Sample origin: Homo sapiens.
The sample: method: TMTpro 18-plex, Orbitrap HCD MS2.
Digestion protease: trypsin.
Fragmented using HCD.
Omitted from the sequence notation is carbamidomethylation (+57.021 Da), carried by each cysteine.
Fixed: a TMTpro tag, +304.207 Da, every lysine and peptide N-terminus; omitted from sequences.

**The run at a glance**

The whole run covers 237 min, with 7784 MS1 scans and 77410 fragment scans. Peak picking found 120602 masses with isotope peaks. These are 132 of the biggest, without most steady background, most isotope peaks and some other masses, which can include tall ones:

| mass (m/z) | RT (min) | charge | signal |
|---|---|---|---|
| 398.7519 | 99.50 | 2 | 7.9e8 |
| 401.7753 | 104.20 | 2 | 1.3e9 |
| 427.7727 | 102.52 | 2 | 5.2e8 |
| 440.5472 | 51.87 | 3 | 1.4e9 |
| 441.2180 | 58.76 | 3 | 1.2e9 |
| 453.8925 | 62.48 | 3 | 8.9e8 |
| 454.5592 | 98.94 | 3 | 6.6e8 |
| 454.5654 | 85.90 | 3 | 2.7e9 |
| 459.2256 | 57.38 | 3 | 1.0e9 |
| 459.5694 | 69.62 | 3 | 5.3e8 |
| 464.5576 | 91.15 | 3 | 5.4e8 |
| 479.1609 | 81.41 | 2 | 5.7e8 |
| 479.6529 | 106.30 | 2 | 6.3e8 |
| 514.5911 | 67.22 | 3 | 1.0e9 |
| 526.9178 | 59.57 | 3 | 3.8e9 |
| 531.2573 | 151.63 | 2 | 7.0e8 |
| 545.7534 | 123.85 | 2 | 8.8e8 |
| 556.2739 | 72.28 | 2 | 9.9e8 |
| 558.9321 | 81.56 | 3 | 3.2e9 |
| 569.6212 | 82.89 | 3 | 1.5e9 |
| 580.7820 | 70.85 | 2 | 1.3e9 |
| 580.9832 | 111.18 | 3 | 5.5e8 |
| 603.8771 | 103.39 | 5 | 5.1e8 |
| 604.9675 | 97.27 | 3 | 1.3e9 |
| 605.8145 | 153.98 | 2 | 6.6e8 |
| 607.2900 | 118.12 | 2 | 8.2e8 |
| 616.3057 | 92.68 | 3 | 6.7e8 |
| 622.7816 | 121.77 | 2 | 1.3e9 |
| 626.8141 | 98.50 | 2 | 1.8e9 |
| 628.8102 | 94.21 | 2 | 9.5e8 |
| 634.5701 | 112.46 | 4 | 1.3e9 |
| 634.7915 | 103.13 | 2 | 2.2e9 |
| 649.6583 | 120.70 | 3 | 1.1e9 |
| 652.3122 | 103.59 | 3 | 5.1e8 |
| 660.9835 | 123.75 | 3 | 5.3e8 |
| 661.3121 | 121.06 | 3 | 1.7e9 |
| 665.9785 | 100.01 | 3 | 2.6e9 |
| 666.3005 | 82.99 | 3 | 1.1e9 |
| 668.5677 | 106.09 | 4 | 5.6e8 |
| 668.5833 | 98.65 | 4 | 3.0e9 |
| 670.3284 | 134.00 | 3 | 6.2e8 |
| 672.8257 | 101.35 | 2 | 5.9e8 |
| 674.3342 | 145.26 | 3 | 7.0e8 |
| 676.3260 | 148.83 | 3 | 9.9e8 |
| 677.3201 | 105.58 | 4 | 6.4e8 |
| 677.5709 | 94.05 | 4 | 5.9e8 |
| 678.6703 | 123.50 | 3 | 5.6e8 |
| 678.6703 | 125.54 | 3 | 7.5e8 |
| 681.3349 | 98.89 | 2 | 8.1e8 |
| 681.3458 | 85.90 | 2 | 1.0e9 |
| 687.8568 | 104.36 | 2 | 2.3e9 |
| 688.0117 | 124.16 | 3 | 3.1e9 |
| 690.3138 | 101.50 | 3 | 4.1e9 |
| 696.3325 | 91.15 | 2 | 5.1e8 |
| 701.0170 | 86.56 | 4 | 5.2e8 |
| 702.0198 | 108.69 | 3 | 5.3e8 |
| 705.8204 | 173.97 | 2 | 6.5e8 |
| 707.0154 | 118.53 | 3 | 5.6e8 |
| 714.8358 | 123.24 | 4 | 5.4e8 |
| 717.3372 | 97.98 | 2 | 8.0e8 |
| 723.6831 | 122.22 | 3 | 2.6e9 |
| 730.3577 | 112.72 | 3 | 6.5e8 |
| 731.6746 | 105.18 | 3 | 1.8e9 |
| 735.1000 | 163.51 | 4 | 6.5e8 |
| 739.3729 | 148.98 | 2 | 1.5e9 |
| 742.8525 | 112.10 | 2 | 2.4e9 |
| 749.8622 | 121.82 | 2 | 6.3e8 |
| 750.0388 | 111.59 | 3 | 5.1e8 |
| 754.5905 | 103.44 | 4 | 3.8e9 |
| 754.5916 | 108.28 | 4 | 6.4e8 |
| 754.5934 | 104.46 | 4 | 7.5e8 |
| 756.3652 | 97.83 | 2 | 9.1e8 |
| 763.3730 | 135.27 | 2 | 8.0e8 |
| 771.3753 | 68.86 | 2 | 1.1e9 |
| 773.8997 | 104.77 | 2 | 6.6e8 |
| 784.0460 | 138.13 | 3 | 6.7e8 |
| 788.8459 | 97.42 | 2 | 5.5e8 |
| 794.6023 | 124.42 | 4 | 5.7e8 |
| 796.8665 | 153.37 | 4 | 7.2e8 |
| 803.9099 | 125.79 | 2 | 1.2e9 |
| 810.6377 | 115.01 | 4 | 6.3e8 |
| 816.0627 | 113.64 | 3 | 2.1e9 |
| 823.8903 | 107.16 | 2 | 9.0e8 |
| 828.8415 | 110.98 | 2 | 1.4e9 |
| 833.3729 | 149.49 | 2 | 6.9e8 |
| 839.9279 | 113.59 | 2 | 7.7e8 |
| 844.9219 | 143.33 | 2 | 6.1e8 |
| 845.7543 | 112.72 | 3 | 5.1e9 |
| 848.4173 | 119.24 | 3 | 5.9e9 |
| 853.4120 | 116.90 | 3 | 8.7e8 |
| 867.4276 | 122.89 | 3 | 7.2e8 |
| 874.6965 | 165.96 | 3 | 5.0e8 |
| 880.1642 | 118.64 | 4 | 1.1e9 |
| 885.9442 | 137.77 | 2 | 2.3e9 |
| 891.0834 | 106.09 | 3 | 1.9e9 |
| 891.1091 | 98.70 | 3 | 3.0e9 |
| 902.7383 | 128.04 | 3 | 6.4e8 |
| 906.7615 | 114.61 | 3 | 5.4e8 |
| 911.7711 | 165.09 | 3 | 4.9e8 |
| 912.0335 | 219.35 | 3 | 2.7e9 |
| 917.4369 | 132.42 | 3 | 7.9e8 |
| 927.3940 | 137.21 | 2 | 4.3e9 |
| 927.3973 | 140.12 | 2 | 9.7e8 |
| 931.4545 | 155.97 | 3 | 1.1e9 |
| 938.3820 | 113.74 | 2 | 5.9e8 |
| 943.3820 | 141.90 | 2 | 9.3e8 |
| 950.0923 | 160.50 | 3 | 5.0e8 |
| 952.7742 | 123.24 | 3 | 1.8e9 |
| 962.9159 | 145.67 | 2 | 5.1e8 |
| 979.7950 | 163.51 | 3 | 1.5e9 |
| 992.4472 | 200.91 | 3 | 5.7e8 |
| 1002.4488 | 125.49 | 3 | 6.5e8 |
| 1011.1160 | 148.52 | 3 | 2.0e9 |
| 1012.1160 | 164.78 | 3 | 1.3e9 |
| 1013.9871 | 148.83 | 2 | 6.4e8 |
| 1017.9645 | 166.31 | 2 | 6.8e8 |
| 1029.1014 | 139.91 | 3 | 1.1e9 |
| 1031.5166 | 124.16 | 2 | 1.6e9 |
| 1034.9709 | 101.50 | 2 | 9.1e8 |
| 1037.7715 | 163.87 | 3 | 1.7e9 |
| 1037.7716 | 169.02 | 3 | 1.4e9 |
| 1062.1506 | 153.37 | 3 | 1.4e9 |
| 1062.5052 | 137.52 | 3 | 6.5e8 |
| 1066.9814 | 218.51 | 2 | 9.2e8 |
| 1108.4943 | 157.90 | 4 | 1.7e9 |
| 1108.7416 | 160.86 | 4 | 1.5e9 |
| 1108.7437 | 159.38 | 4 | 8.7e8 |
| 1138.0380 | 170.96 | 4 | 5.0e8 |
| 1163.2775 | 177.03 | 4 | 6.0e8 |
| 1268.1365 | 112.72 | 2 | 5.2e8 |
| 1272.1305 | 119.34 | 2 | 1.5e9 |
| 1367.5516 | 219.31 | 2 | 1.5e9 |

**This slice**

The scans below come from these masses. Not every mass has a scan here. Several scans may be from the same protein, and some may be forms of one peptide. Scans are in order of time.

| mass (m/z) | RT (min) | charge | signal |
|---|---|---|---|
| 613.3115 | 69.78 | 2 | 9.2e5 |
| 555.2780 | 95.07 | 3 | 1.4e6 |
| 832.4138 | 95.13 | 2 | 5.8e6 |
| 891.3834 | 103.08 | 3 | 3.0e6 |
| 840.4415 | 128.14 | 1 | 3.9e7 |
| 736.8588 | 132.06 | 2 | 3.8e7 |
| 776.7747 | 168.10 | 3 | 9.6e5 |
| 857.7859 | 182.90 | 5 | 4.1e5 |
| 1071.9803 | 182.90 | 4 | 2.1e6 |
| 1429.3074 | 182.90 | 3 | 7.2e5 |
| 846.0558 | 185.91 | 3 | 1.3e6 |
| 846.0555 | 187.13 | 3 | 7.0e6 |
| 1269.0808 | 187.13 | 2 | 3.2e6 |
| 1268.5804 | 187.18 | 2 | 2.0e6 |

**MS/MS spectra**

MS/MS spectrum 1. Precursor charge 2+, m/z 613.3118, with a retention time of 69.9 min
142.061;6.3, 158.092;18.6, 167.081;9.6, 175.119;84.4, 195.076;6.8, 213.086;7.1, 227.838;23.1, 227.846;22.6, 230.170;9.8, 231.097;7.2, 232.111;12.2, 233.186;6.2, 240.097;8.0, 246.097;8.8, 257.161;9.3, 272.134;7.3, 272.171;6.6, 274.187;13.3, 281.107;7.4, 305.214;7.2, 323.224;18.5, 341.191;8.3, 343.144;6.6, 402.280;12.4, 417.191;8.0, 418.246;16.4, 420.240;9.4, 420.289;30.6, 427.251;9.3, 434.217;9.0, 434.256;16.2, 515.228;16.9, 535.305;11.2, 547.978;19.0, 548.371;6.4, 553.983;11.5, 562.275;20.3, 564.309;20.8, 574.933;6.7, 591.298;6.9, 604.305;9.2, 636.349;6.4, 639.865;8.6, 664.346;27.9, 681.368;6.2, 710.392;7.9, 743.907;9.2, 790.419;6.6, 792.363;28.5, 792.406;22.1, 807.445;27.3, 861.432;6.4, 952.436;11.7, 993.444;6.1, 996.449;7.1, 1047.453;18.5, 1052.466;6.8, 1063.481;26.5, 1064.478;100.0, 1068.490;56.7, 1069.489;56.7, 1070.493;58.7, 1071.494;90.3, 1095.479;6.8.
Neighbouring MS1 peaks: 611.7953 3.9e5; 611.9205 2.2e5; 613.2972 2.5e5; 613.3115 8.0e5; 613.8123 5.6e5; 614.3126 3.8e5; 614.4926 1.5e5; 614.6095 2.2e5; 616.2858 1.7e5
Sequences that fit:
#1 ETEQCVR: 0.90
From: Flap endonuclease GEN homolog 1 (GEN1, Q17RS7)
Peaks accounted for: {"175.119": "y1", "274.187": "y2", "434.217": "y3", "562.275": "y4", "792.363": "y6", "434.256": "b1", "535.305": "b2", "664.346": "b3", "792.406": "b4", "952.436": "b5", "158.092": "y1-NH3", "257.161": "y2-NH3", "417.191": "y3-NH3", "636.349": "a3", "604.305": "parent-H2O²⁺", "305.214": "whole tag"}

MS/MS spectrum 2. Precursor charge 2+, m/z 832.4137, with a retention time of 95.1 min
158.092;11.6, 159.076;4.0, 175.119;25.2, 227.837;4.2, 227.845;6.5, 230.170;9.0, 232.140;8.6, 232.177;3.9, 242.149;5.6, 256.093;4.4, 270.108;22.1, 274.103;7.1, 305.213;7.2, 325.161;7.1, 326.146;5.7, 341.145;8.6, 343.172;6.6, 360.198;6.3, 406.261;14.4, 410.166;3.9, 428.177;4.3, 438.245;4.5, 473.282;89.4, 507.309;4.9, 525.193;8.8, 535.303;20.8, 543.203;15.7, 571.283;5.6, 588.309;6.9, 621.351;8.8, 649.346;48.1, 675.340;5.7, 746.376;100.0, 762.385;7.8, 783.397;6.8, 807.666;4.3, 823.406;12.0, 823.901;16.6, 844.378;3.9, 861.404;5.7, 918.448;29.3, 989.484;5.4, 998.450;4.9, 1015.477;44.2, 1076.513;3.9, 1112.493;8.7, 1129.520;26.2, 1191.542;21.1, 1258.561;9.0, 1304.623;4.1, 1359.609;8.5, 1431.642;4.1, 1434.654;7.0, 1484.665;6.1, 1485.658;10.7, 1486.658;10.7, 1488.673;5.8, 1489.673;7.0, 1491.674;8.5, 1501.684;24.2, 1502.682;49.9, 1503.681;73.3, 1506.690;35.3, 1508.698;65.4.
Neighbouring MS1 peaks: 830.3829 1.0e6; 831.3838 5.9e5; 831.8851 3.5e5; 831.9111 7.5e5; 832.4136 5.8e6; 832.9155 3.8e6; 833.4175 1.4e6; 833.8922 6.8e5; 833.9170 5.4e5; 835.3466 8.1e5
Sequences that fit:
#1 TENPGDASDLQGR: 0.99
From: Periplakin (PPL, O60437)
Peaks accounted for: {"175.119": "y1", "232.140": "y2", "360.198": "y3", "473.282": "y4", "588.309": "y5", "675.340": "y6", "746.376": "y7", "861.404": "y8", "1015.477": "y10", "1129.520": "y11", "1258.561": "y12", "406.261": "b1", "535.303": "b2", "649.346": "b3", "918.448": "b6", "989.484": "b7", "1076.513": "b8", "1191.542": "b9", "1304.623": "b10", "158.092": "y1-NH3", "343.172": "y3-NH3", "571.283": "y5-NH3", "844.378": "y8-NH3", "998.450": "y10-NH3", "1112.493": "y11-NH3", "507.309": "a2", "621.351": "a3", "823.406": "parent-H2O²⁺", "823.901": "parent-NH3²⁺", "159.076": "internal AS", "242.149": "internal LQ", "256.093": "internal DAS-H2O", "270.108": "internal PGD", "274.103": "internal DAS", "341.145": "internal ENP", "428.177": "internal PGDAS", "543.203": "internal PGDASD", "305.213": "whole tag"}

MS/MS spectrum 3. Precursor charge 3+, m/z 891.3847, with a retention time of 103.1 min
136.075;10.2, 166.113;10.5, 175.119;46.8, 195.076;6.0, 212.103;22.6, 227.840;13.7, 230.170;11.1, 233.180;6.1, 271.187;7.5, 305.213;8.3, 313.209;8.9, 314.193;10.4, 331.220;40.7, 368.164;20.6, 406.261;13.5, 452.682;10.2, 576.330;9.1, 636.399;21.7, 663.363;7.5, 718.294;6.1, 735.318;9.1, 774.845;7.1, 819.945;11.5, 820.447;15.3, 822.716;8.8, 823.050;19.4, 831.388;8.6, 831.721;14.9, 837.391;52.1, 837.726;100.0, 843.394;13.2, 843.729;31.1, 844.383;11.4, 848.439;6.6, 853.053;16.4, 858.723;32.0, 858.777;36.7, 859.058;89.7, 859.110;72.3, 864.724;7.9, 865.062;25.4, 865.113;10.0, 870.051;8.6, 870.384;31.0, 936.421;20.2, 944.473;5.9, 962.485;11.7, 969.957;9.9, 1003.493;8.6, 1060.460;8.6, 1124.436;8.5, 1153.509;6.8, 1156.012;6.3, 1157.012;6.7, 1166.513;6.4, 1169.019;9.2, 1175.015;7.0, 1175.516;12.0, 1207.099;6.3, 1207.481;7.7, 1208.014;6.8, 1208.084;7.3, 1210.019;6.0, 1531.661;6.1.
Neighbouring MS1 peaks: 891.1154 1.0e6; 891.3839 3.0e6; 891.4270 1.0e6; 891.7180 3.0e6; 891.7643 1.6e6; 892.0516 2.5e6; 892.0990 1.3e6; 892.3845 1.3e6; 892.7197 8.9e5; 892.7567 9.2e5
Sequences that fit:
#1 TTS[Phospho]SANNPNLM[Oxidation]YQDECDRR: 0.45
#2 TTSS[Phospho]ANNPNLM[Oxidation]YQDECDRR: 0.25
#3 TT[Phospho]SSANNPNLM[Oxidation]YQDECDRR: 0.25
From: Probable ATP-dependent RNA helicase DDX17 (DDX17, Q92841)
Peaks accounted for, taking the likeliest candidate: {"175.119": "y1", "331.220": "y2", "166.113": "y2²⁺", "735.318": "y5", "368.164": "y5²⁺", "406.261": "b1", "1060.460": "b7", "313.209": "y2-H2O", "314.193": "y2-NH3", "718.294": "y5-NH3", "1124.436": "y8-NH3", "576.330": "b3-H3PO4", "663.363": "b4-H3PO4", "848.439": "b6-H3PO4", "962.485": "b7-H3PO4", "858.723": "parent-H3PO4³⁺", "870.051": "parent-CH4SO³⁺", "136.075": "immonium Y", "305.213": "whole tag", "859.058": "parent-H3PO4³⁺ 13C"}

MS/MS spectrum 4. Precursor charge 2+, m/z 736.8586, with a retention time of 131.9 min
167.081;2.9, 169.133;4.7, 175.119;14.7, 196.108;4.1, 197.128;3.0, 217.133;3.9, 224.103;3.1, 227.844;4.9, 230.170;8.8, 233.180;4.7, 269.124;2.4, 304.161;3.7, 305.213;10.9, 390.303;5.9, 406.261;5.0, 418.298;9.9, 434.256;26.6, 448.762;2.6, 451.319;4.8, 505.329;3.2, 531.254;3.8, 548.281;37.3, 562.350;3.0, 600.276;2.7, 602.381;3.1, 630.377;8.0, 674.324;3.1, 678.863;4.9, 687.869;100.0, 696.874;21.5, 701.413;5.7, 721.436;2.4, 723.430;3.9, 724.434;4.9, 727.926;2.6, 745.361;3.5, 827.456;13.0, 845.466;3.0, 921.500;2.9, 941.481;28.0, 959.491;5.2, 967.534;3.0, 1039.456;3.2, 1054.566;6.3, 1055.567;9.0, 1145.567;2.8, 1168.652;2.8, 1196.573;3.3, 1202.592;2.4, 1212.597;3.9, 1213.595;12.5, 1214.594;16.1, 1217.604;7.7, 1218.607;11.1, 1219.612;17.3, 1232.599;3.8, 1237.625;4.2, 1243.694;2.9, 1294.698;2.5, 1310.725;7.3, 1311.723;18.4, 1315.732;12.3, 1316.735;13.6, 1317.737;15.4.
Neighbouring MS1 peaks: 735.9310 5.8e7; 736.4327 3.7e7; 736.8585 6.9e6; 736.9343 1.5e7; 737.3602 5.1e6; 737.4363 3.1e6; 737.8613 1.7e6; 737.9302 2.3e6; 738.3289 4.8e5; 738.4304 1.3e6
Sequences that fit:
#1 EPVAGS[Phospho]PFER: 0.99
From: Hypermethylated in cancer 2 protein (HIC2, Q96JB3)
Peaks accounted for: {"175.119": "y1", "304.161": "y2", "548.281": "y4", "1039.456": "y9", "434.256": "b1", "630.377": "b3", "701.413": "b4", "531.254": "y4-NH3", "674.324": "y6-H3PO4", "745.361": "y7-H3PO4", "941.481": "y9-H3PO4", "827.456": "b6-H3PO4", "406.261": "a1", "602.381": "a3", "687.869": "parent-H3PO4²⁺", "169.133": "internal PV-CO", "197.128": "internal PV", "305.213": "whole tag"}

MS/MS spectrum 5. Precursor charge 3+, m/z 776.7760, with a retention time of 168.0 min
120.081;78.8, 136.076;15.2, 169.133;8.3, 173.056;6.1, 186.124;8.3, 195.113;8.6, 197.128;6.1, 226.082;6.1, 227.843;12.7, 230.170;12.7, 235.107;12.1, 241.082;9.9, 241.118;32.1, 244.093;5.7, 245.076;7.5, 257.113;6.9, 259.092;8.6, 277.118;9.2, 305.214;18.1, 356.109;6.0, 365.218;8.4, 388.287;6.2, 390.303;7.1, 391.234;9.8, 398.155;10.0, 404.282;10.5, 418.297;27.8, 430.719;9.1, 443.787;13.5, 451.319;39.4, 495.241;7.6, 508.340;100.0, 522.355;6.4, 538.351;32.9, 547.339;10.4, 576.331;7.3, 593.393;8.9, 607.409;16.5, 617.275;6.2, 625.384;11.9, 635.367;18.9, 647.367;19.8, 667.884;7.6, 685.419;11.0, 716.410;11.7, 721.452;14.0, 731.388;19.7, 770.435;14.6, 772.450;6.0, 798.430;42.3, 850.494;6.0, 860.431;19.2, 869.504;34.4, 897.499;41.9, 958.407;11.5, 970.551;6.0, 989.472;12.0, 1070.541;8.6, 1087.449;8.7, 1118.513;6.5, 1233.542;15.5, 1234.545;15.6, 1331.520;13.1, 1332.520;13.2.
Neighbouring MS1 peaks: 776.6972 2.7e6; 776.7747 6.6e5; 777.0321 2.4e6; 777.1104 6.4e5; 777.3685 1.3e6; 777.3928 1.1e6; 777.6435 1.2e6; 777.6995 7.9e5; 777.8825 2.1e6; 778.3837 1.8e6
Sequences that fit:
#1 VSSGYVPPPVATPFSSK: 0.99
From: Zyxin (ZYX, Q15942)
Peaks accounted for: {"451.319": "y1", "538.351": "y2", "625.384": "y3", "772.450": "y4", "869.504": "y5", "970.551": "y6", "667.884": "y10²⁺", "716.410": "y11²⁺", "404.282": "b1", "635.367": "b4", "798.430": "b5", "897.499": "b6", "770.435": "a5", "365.218": "internal PPVA", "391.234": "internal VPPP", "120.081": "immonium F", "136.076": "immonium Y", "305.214": "whole tag"}

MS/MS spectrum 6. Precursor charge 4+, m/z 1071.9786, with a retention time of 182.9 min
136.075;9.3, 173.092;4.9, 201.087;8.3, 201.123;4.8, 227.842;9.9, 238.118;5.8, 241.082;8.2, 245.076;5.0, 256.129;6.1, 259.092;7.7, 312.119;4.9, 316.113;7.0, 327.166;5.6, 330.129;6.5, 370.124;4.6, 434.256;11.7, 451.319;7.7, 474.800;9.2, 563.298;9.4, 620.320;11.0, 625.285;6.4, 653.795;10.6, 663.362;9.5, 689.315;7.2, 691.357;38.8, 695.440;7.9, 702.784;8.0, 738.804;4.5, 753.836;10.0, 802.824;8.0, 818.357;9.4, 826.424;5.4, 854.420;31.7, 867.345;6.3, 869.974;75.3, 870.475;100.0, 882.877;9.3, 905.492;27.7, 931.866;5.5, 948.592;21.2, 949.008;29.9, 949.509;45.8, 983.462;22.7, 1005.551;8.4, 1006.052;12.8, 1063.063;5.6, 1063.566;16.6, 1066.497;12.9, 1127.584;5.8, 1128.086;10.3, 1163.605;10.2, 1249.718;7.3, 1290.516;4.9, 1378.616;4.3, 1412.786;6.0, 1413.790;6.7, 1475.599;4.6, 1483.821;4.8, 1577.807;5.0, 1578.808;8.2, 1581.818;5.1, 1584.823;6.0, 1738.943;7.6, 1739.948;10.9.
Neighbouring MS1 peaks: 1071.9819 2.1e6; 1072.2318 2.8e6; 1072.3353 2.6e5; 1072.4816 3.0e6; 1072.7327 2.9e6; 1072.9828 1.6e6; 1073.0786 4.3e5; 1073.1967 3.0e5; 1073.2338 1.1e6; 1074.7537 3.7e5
Sequences that fit:
#1 EEGAYET[Phospho]GS[Phospho]GGAEEEAEDLSAPSAAYTAEPRPFK: 0.99
From: Hypermethylated in cancer 2 protein (HIC2, Q96JB3)
Peaks accounted for: {"451.319": "y1", "695.440": "y3", "948.592": "y5", "474.800": "y5²⁺", "1249.718": "y8", "1412.786": "y9", "1483.821": "y10", "1738.943": "y13", "869.974": "y13²⁺", "905.492": "y14²⁺", "949.008": "y15²⁺", "1005.551": "y16²⁺", "1063.063": "y17²⁺", "1127.584": "y18²⁺", "434.256": "b1", "563.298": "b2", "620.320": "b3", "691.357": "b4", "854.420": "b5", "983.462": "b6", "1066.497": "b7-H3PO4", "1290.516": "b9-H3PO4", "1475.599": "b12-H3PO4", "663.362": "a4", "826.424": "a5", "173.092": "internal TA", "201.087": "internal AE", "201.123": "internal LS", "238.118": "internal SAP-H2O", "241.082": "internal EE-H2O", "245.076": "internal ED", "256.129": "internal SAP", "259.092": "internal EE", "312.119": "internal AEE-H2O", "316.113": "internal AED", "327.166": "internal APSA", "330.129": "internal AEE", "136.075": "immonium Y", "870.475": "y13²⁺ 13C", "949.509": "y15²⁺ 13C", "1006.052": "y16²⁺ 13C", "1128.086": "y18²⁺ 13C", "1413.790": "y9 13C", "1739.948": "y13 13C"}

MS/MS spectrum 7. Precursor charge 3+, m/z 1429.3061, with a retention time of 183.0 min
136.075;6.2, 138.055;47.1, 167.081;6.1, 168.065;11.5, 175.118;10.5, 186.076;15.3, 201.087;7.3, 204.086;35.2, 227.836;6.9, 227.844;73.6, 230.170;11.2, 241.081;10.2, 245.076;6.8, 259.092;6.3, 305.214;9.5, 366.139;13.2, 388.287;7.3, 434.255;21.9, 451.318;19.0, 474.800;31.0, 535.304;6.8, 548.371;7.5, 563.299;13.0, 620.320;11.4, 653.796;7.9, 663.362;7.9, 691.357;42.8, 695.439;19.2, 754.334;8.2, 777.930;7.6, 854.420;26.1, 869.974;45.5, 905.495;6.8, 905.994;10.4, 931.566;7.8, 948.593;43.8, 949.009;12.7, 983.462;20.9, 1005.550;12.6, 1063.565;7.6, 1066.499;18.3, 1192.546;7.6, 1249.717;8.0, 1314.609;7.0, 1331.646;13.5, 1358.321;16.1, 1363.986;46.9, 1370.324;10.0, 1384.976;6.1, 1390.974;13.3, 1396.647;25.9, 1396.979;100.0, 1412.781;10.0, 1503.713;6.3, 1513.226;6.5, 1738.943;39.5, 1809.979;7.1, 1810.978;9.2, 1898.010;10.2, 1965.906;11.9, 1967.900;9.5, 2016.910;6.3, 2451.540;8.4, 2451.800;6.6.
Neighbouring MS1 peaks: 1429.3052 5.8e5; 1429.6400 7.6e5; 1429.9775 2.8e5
Sequences that fit:
#1 EEGAYET[Phospho]GS[Phospho]GGAEEEAEDLSAPSAAYTAEPRPFK at M+1: 0.95
From: Hypermethylated in cancer 2 protein (HIC2, Q96JB3)
Peaks accounted for: {"451.318": "y1", "695.439": "y3", "948.593": "y5", "474.800": "y5²⁺", "1249.717": "y8", "1412.781": "y9", "777.930": "y11²⁺", "1738.943": "y13", "869.974": "y13²⁺", "1809.979": "y14", "905.495": "y14²⁺", "949.009": "y15²⁺", "1005.550": "y16²⁺", "434.255": "b1", "563.299": "b2", "620.320": "b3", "691.357": "b4", "854.420": "b5", "983.462": "b6", "931.566": "y5-NH3", "1066.499": "b7-H3PO4", "535.304": "a2", "663.362": "a4", "201.087": "internal AE", "241.081": "internal EE-H2O", "245.076": "internal ED", "259.092": "internal EE", "136.075": "immonium Y", "305.214": "whole tag", "905.994": "y14²⁺ 13C", "1810.978": "y14 13C"}

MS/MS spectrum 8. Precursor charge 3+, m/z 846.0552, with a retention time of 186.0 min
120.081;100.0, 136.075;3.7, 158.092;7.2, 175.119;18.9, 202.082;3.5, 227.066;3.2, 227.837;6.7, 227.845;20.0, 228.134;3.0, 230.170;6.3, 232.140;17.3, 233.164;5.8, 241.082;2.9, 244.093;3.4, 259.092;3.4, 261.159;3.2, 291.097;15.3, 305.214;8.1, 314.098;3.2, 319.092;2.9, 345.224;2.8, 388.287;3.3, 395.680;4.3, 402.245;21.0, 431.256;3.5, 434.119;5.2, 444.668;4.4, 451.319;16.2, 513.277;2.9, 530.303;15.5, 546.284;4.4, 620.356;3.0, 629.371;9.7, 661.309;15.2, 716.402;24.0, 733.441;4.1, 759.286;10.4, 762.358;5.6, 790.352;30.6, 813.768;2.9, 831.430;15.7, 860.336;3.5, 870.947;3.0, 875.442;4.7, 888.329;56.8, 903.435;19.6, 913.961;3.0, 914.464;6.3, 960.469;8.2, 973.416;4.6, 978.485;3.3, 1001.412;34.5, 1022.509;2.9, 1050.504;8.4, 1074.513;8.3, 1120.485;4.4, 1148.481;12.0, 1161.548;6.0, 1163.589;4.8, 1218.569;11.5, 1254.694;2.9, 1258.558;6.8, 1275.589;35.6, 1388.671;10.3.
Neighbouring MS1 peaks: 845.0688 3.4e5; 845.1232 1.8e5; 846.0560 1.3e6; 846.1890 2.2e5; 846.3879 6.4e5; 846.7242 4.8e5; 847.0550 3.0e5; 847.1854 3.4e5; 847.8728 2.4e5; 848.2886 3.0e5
Sequences that fit:
#1 GS[Phospho]DDELFLGGSNQ[Deamidated]DSVQGLGR: 0.85
#2 GS[Phospho]DDELFLGGSN[Deamidated]QDSVQGLGR: 0.05
From: Hypermethylated in cancer 2 protein (HIC2, Q96JB3)
Peaks accounted for, taking the likeliest candidate: {"175.119": "y1", "232.140": "y2", "345.224": "y3", "402.245": "y4", "530.303": "y5", "629.371": "y6", "716.402": "y7", "831.430": "y8", "960.469": "y9", "1074.513": "y10", "1161.548": "y11", "1218.569": "y12", "1275.589": "y13", "1388.671": "y14", "759.286": "b4", "888.329": "b5", "1001.412": "b6", "1148.481": "b7", "158.092": "y1-NH3", "513.277": "y5-NH3", "1258.558": "y13-NH3", "431.256": "b2-H3PO4", "546.284": "b3-H3PO4", "661.309": "b4-H3PO4", "790.352": "b5-H3PO4", "903.435": "b6-H3PO4", "1050.504": "b7-H3PO4", "1163.589": "b8-H3PO4", "860.336": "a5", "973.416": "a6", "1120.485": "a7", "202.082": "internal SN", "228.134": "internal VQ", "233.164": "internal LF-CO", "244.093": "internal NQ[Deamidated]", "261.159": "internal LF", "120.081": "immonium F", "305.214": "whole tag"}

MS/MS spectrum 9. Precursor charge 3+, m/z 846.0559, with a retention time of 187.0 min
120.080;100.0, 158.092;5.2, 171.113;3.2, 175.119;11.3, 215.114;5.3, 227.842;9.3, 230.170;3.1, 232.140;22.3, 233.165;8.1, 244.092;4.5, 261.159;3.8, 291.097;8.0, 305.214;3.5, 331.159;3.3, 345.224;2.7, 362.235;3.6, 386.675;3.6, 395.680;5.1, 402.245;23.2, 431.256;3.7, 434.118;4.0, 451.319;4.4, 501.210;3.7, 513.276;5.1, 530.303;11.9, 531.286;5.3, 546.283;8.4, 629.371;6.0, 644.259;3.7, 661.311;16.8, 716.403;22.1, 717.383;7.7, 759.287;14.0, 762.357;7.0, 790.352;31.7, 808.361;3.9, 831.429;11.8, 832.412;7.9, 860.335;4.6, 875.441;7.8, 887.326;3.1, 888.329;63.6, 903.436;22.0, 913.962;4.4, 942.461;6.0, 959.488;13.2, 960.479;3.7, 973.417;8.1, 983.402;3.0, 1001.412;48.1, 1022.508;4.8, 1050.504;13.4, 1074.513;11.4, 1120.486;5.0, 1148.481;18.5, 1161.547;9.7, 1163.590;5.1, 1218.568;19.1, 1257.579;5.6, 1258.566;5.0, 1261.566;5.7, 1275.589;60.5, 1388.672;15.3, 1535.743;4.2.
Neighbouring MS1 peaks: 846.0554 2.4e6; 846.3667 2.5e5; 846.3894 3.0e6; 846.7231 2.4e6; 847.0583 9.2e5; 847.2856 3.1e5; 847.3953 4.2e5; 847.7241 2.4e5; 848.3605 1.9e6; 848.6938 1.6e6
The same precursor as scan 8. A modification may sit on another residue here, which would move the fragments between the two sites. The peaks in common include scan 8's y6, y7, y8, y10, y11, y12, y13 and y14.
Sequences that fit:
#1 GS[Phospho]DDELFLGGSN[Deamidated]QDSVQGLGR: 0.90
From: Hypermethylated in cancer 2 protein (HIC2, Q96JB3)
Peaks accounted for: {"175.119": "y1", "232.140": "y2", "345.224": "y3", "402.245": "y4", "530.303": "y5", "629.371": "y6", "716.403": "y7", "831.429": "y8", "959.488": "y9", "1074.513": "y10", "1161.547": "y11", "1218.568": "y12", "1275.589": "y13", "1388.672": "y14", "1535.743": "y15", "362.235": "b1", "644.259": "b3", "759.287": "b4", "888.329": "b5", "1001.412": "b6", "1148.481": "b7", "1261.566": "b8", "158.092": "y1-NH3", "215.114": "y2-NH3", "513.276": "y5-NH3", "942.461": "y9-NH3", "1257.579": "y13-H2O", "1258.566": "y13-NH3", "431.256": "b2-H3PO4", "546.283": "b3-H3PO4", "661.311": "b4-H3PO4", "790.352": "b5-H3PO4", "903.436": "b6-H3PO4", "983.402": "b6-H2O", "1050.504": "b7-H3PO4", "1163.590": "b8-H3PO4", "860.335": "a5", "973.417": "a6", "1120.486": "a7", "171.113": "internal LG", "233.165": "internal LF-CO", "244.092": "internal N[Deamidated]Q", "261.159": "internal LF", "120.080": "immonium F", "305.214": "whole tag"}

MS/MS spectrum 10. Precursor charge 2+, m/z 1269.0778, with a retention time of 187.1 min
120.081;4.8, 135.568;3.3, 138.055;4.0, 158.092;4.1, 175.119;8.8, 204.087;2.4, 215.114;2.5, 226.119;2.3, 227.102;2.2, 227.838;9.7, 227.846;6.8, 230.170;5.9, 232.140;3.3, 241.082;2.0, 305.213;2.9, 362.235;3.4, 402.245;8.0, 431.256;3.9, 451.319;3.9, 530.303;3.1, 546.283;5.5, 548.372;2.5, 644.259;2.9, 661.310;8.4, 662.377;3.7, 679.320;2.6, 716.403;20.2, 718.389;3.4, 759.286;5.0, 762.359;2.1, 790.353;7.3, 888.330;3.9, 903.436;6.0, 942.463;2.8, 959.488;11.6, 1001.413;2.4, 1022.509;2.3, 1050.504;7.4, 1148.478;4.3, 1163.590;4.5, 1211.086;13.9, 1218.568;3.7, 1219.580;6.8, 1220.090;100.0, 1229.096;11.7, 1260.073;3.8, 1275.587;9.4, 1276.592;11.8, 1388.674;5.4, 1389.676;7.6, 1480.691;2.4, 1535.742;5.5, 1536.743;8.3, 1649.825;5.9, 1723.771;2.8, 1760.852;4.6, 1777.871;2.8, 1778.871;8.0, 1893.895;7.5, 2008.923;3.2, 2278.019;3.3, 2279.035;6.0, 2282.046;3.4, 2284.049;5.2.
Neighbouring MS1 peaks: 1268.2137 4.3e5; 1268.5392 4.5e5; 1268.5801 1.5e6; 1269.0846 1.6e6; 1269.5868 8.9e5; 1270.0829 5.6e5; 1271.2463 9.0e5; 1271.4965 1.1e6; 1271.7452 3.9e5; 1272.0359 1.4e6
Sequences that fit:
#1 GS[Phospho]DDELFLGGSNQDSVQGLGR at M+2: 0.90
From: Hypermethylated in cancer 2 protein (HIC2, Q96JB3)
Peaks accounted for: {"175.119": "y1", "232.140": "y2", "402.245": "y4", "530.303": "y5", "716.403": "y7", "959.488": "y9", "362.235": "b1", "644.259": "b3", "759.286": "b4", "888.330": "b5", "1001.413": "b6", "1148.478": "b7", "158.092": "y1-NH3", "215.114": "y2-NH3", "942.463": "y9-NH3", "431.256": "b2-H3PO4", "546.283": "b3-H3PO4", "661.310": "b4-H3PO4", "790.353": "b5-H3PO4", "903.436": "b6-H3PO4", "1050.504": "b7-H3PO4", "1163.590": "b8-H3PO4", "120.081": "immonium F", "305.213": "whole tag"}

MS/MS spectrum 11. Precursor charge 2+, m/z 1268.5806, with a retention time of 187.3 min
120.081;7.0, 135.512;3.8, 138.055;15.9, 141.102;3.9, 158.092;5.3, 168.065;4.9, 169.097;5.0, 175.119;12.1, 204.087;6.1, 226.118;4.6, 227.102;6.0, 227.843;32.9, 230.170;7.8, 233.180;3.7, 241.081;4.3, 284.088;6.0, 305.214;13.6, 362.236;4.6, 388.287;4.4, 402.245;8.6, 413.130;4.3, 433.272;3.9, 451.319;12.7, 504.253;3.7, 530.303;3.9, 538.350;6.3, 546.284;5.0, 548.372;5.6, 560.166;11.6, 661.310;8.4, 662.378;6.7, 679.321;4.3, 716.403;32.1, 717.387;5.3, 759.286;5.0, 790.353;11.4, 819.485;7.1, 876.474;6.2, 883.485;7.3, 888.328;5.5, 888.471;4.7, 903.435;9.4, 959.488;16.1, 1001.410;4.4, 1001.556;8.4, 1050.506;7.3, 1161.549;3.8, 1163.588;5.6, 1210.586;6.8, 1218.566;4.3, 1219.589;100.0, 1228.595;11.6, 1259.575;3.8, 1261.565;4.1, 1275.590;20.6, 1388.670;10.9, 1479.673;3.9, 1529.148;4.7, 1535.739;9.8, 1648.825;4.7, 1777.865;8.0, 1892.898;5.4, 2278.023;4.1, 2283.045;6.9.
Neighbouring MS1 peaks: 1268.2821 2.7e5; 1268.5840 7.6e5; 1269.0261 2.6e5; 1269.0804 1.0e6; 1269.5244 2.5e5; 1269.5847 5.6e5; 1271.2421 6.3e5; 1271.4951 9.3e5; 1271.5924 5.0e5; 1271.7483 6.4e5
Same neutral mass as scan 9, at another charge and at about the same time. Recurring here: scan 9's y5, y7, y9, y11, y12, y13, y14 and y15.
Sequences that fit:
#1 GS[Phospho]DDELFLGGSN[Deamidated]QDSVQGLGR: 0.90
From: Hypermethylated in cancer 2 protein (HIC2, Q96JB3)
Peaks accounted for: {"175.119": "y1", "402.245": "y4", "530.303": "y5", "716.403": "y7", "959.488": "y9", "1161.549": "y11", "1218.566": "y12", "1275.590": "y13", "1388.670": "y14", "1535.739": "y15", "1648.825": "y16", "1777.865": "y17", "1892.898": "y18", "362.236": "b1", "759.286": "b4", "888.328": "b5", "1001.410": "b6", "1261.565": "b8", "158.092": "y1-NH3", "546.284": "b3-H3PO4", "661.310": "b4-H3PO4", "790.353": "b5-H3PO4", "903.435": "b6-H3PO4", "1050.506": "b7-H3PO4", "1163.588": "b8-H3PO4", "1219.589": "parent-H3PO4²⁺", "1259.575": "parent-H2O²⁺", "120.081": "immonium F", "305.214": "whole tag"}

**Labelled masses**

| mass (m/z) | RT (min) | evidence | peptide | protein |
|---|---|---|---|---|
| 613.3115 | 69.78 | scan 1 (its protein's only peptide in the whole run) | ETEQCVR | GEN1 (rests on one peptide) |
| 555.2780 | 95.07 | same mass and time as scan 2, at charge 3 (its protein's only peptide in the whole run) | TENPGDASDLQGR | PPL (rests on one peptide) |
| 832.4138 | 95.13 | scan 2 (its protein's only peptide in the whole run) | TENPGDASDLQGR | PPL (rests on one peptide) |
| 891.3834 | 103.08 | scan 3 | TTS[Phospho]SANNPNLM[Oxidation]YQDECDRR (site uncertain) | DDX17 |
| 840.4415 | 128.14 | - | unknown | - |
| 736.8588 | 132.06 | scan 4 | EPVAGS[Phospho]PFER | HIC2 |
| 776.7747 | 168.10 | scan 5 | VSSGYVPPPVATPFSSK | ZYX |
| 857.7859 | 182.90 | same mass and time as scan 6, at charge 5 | EEGAYET[Phospho]GS[Phospho]GGAEEEAEDLSAPSAAYTAEPRPFK | HIC2 |
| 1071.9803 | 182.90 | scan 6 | EEGAYET[Phospho]GS[Phospho]GGAEEEAEDLSAPSAAYTAEPRPFK | HIC2 |
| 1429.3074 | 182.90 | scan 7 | EEGAYET[Phospho]GS[Phospho]GGAEEEAEDLSAPSAAYTAEPRPFK at M+1 | HIC2 |
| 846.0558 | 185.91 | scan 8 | GS[Phospho]DDELFLGGSNQ[Deamidated]DSVQGLGR | HIC2 |
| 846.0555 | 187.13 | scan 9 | GS[Phospho]DDELFLGGSN[Deamidated]QDSVQGLGR | HIC2 |
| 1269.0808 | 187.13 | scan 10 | GS[Phospho]DDELFLGGSNQDSVQGLGR at M+2 | HIC2 |
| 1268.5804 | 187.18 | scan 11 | GS[Phospho]DDELFLGGSN[Deamidated]QDSVQGLGR | HIC2 |

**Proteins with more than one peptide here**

- Scans 4, 6, 7, 8, 9, 10 and 11: 3 peptides of Hypermethylated in cancer 2 protein (HIC2, Q96JB3). These scans cover residues 196-216, 343-352 and 473-506 of its 615 residues.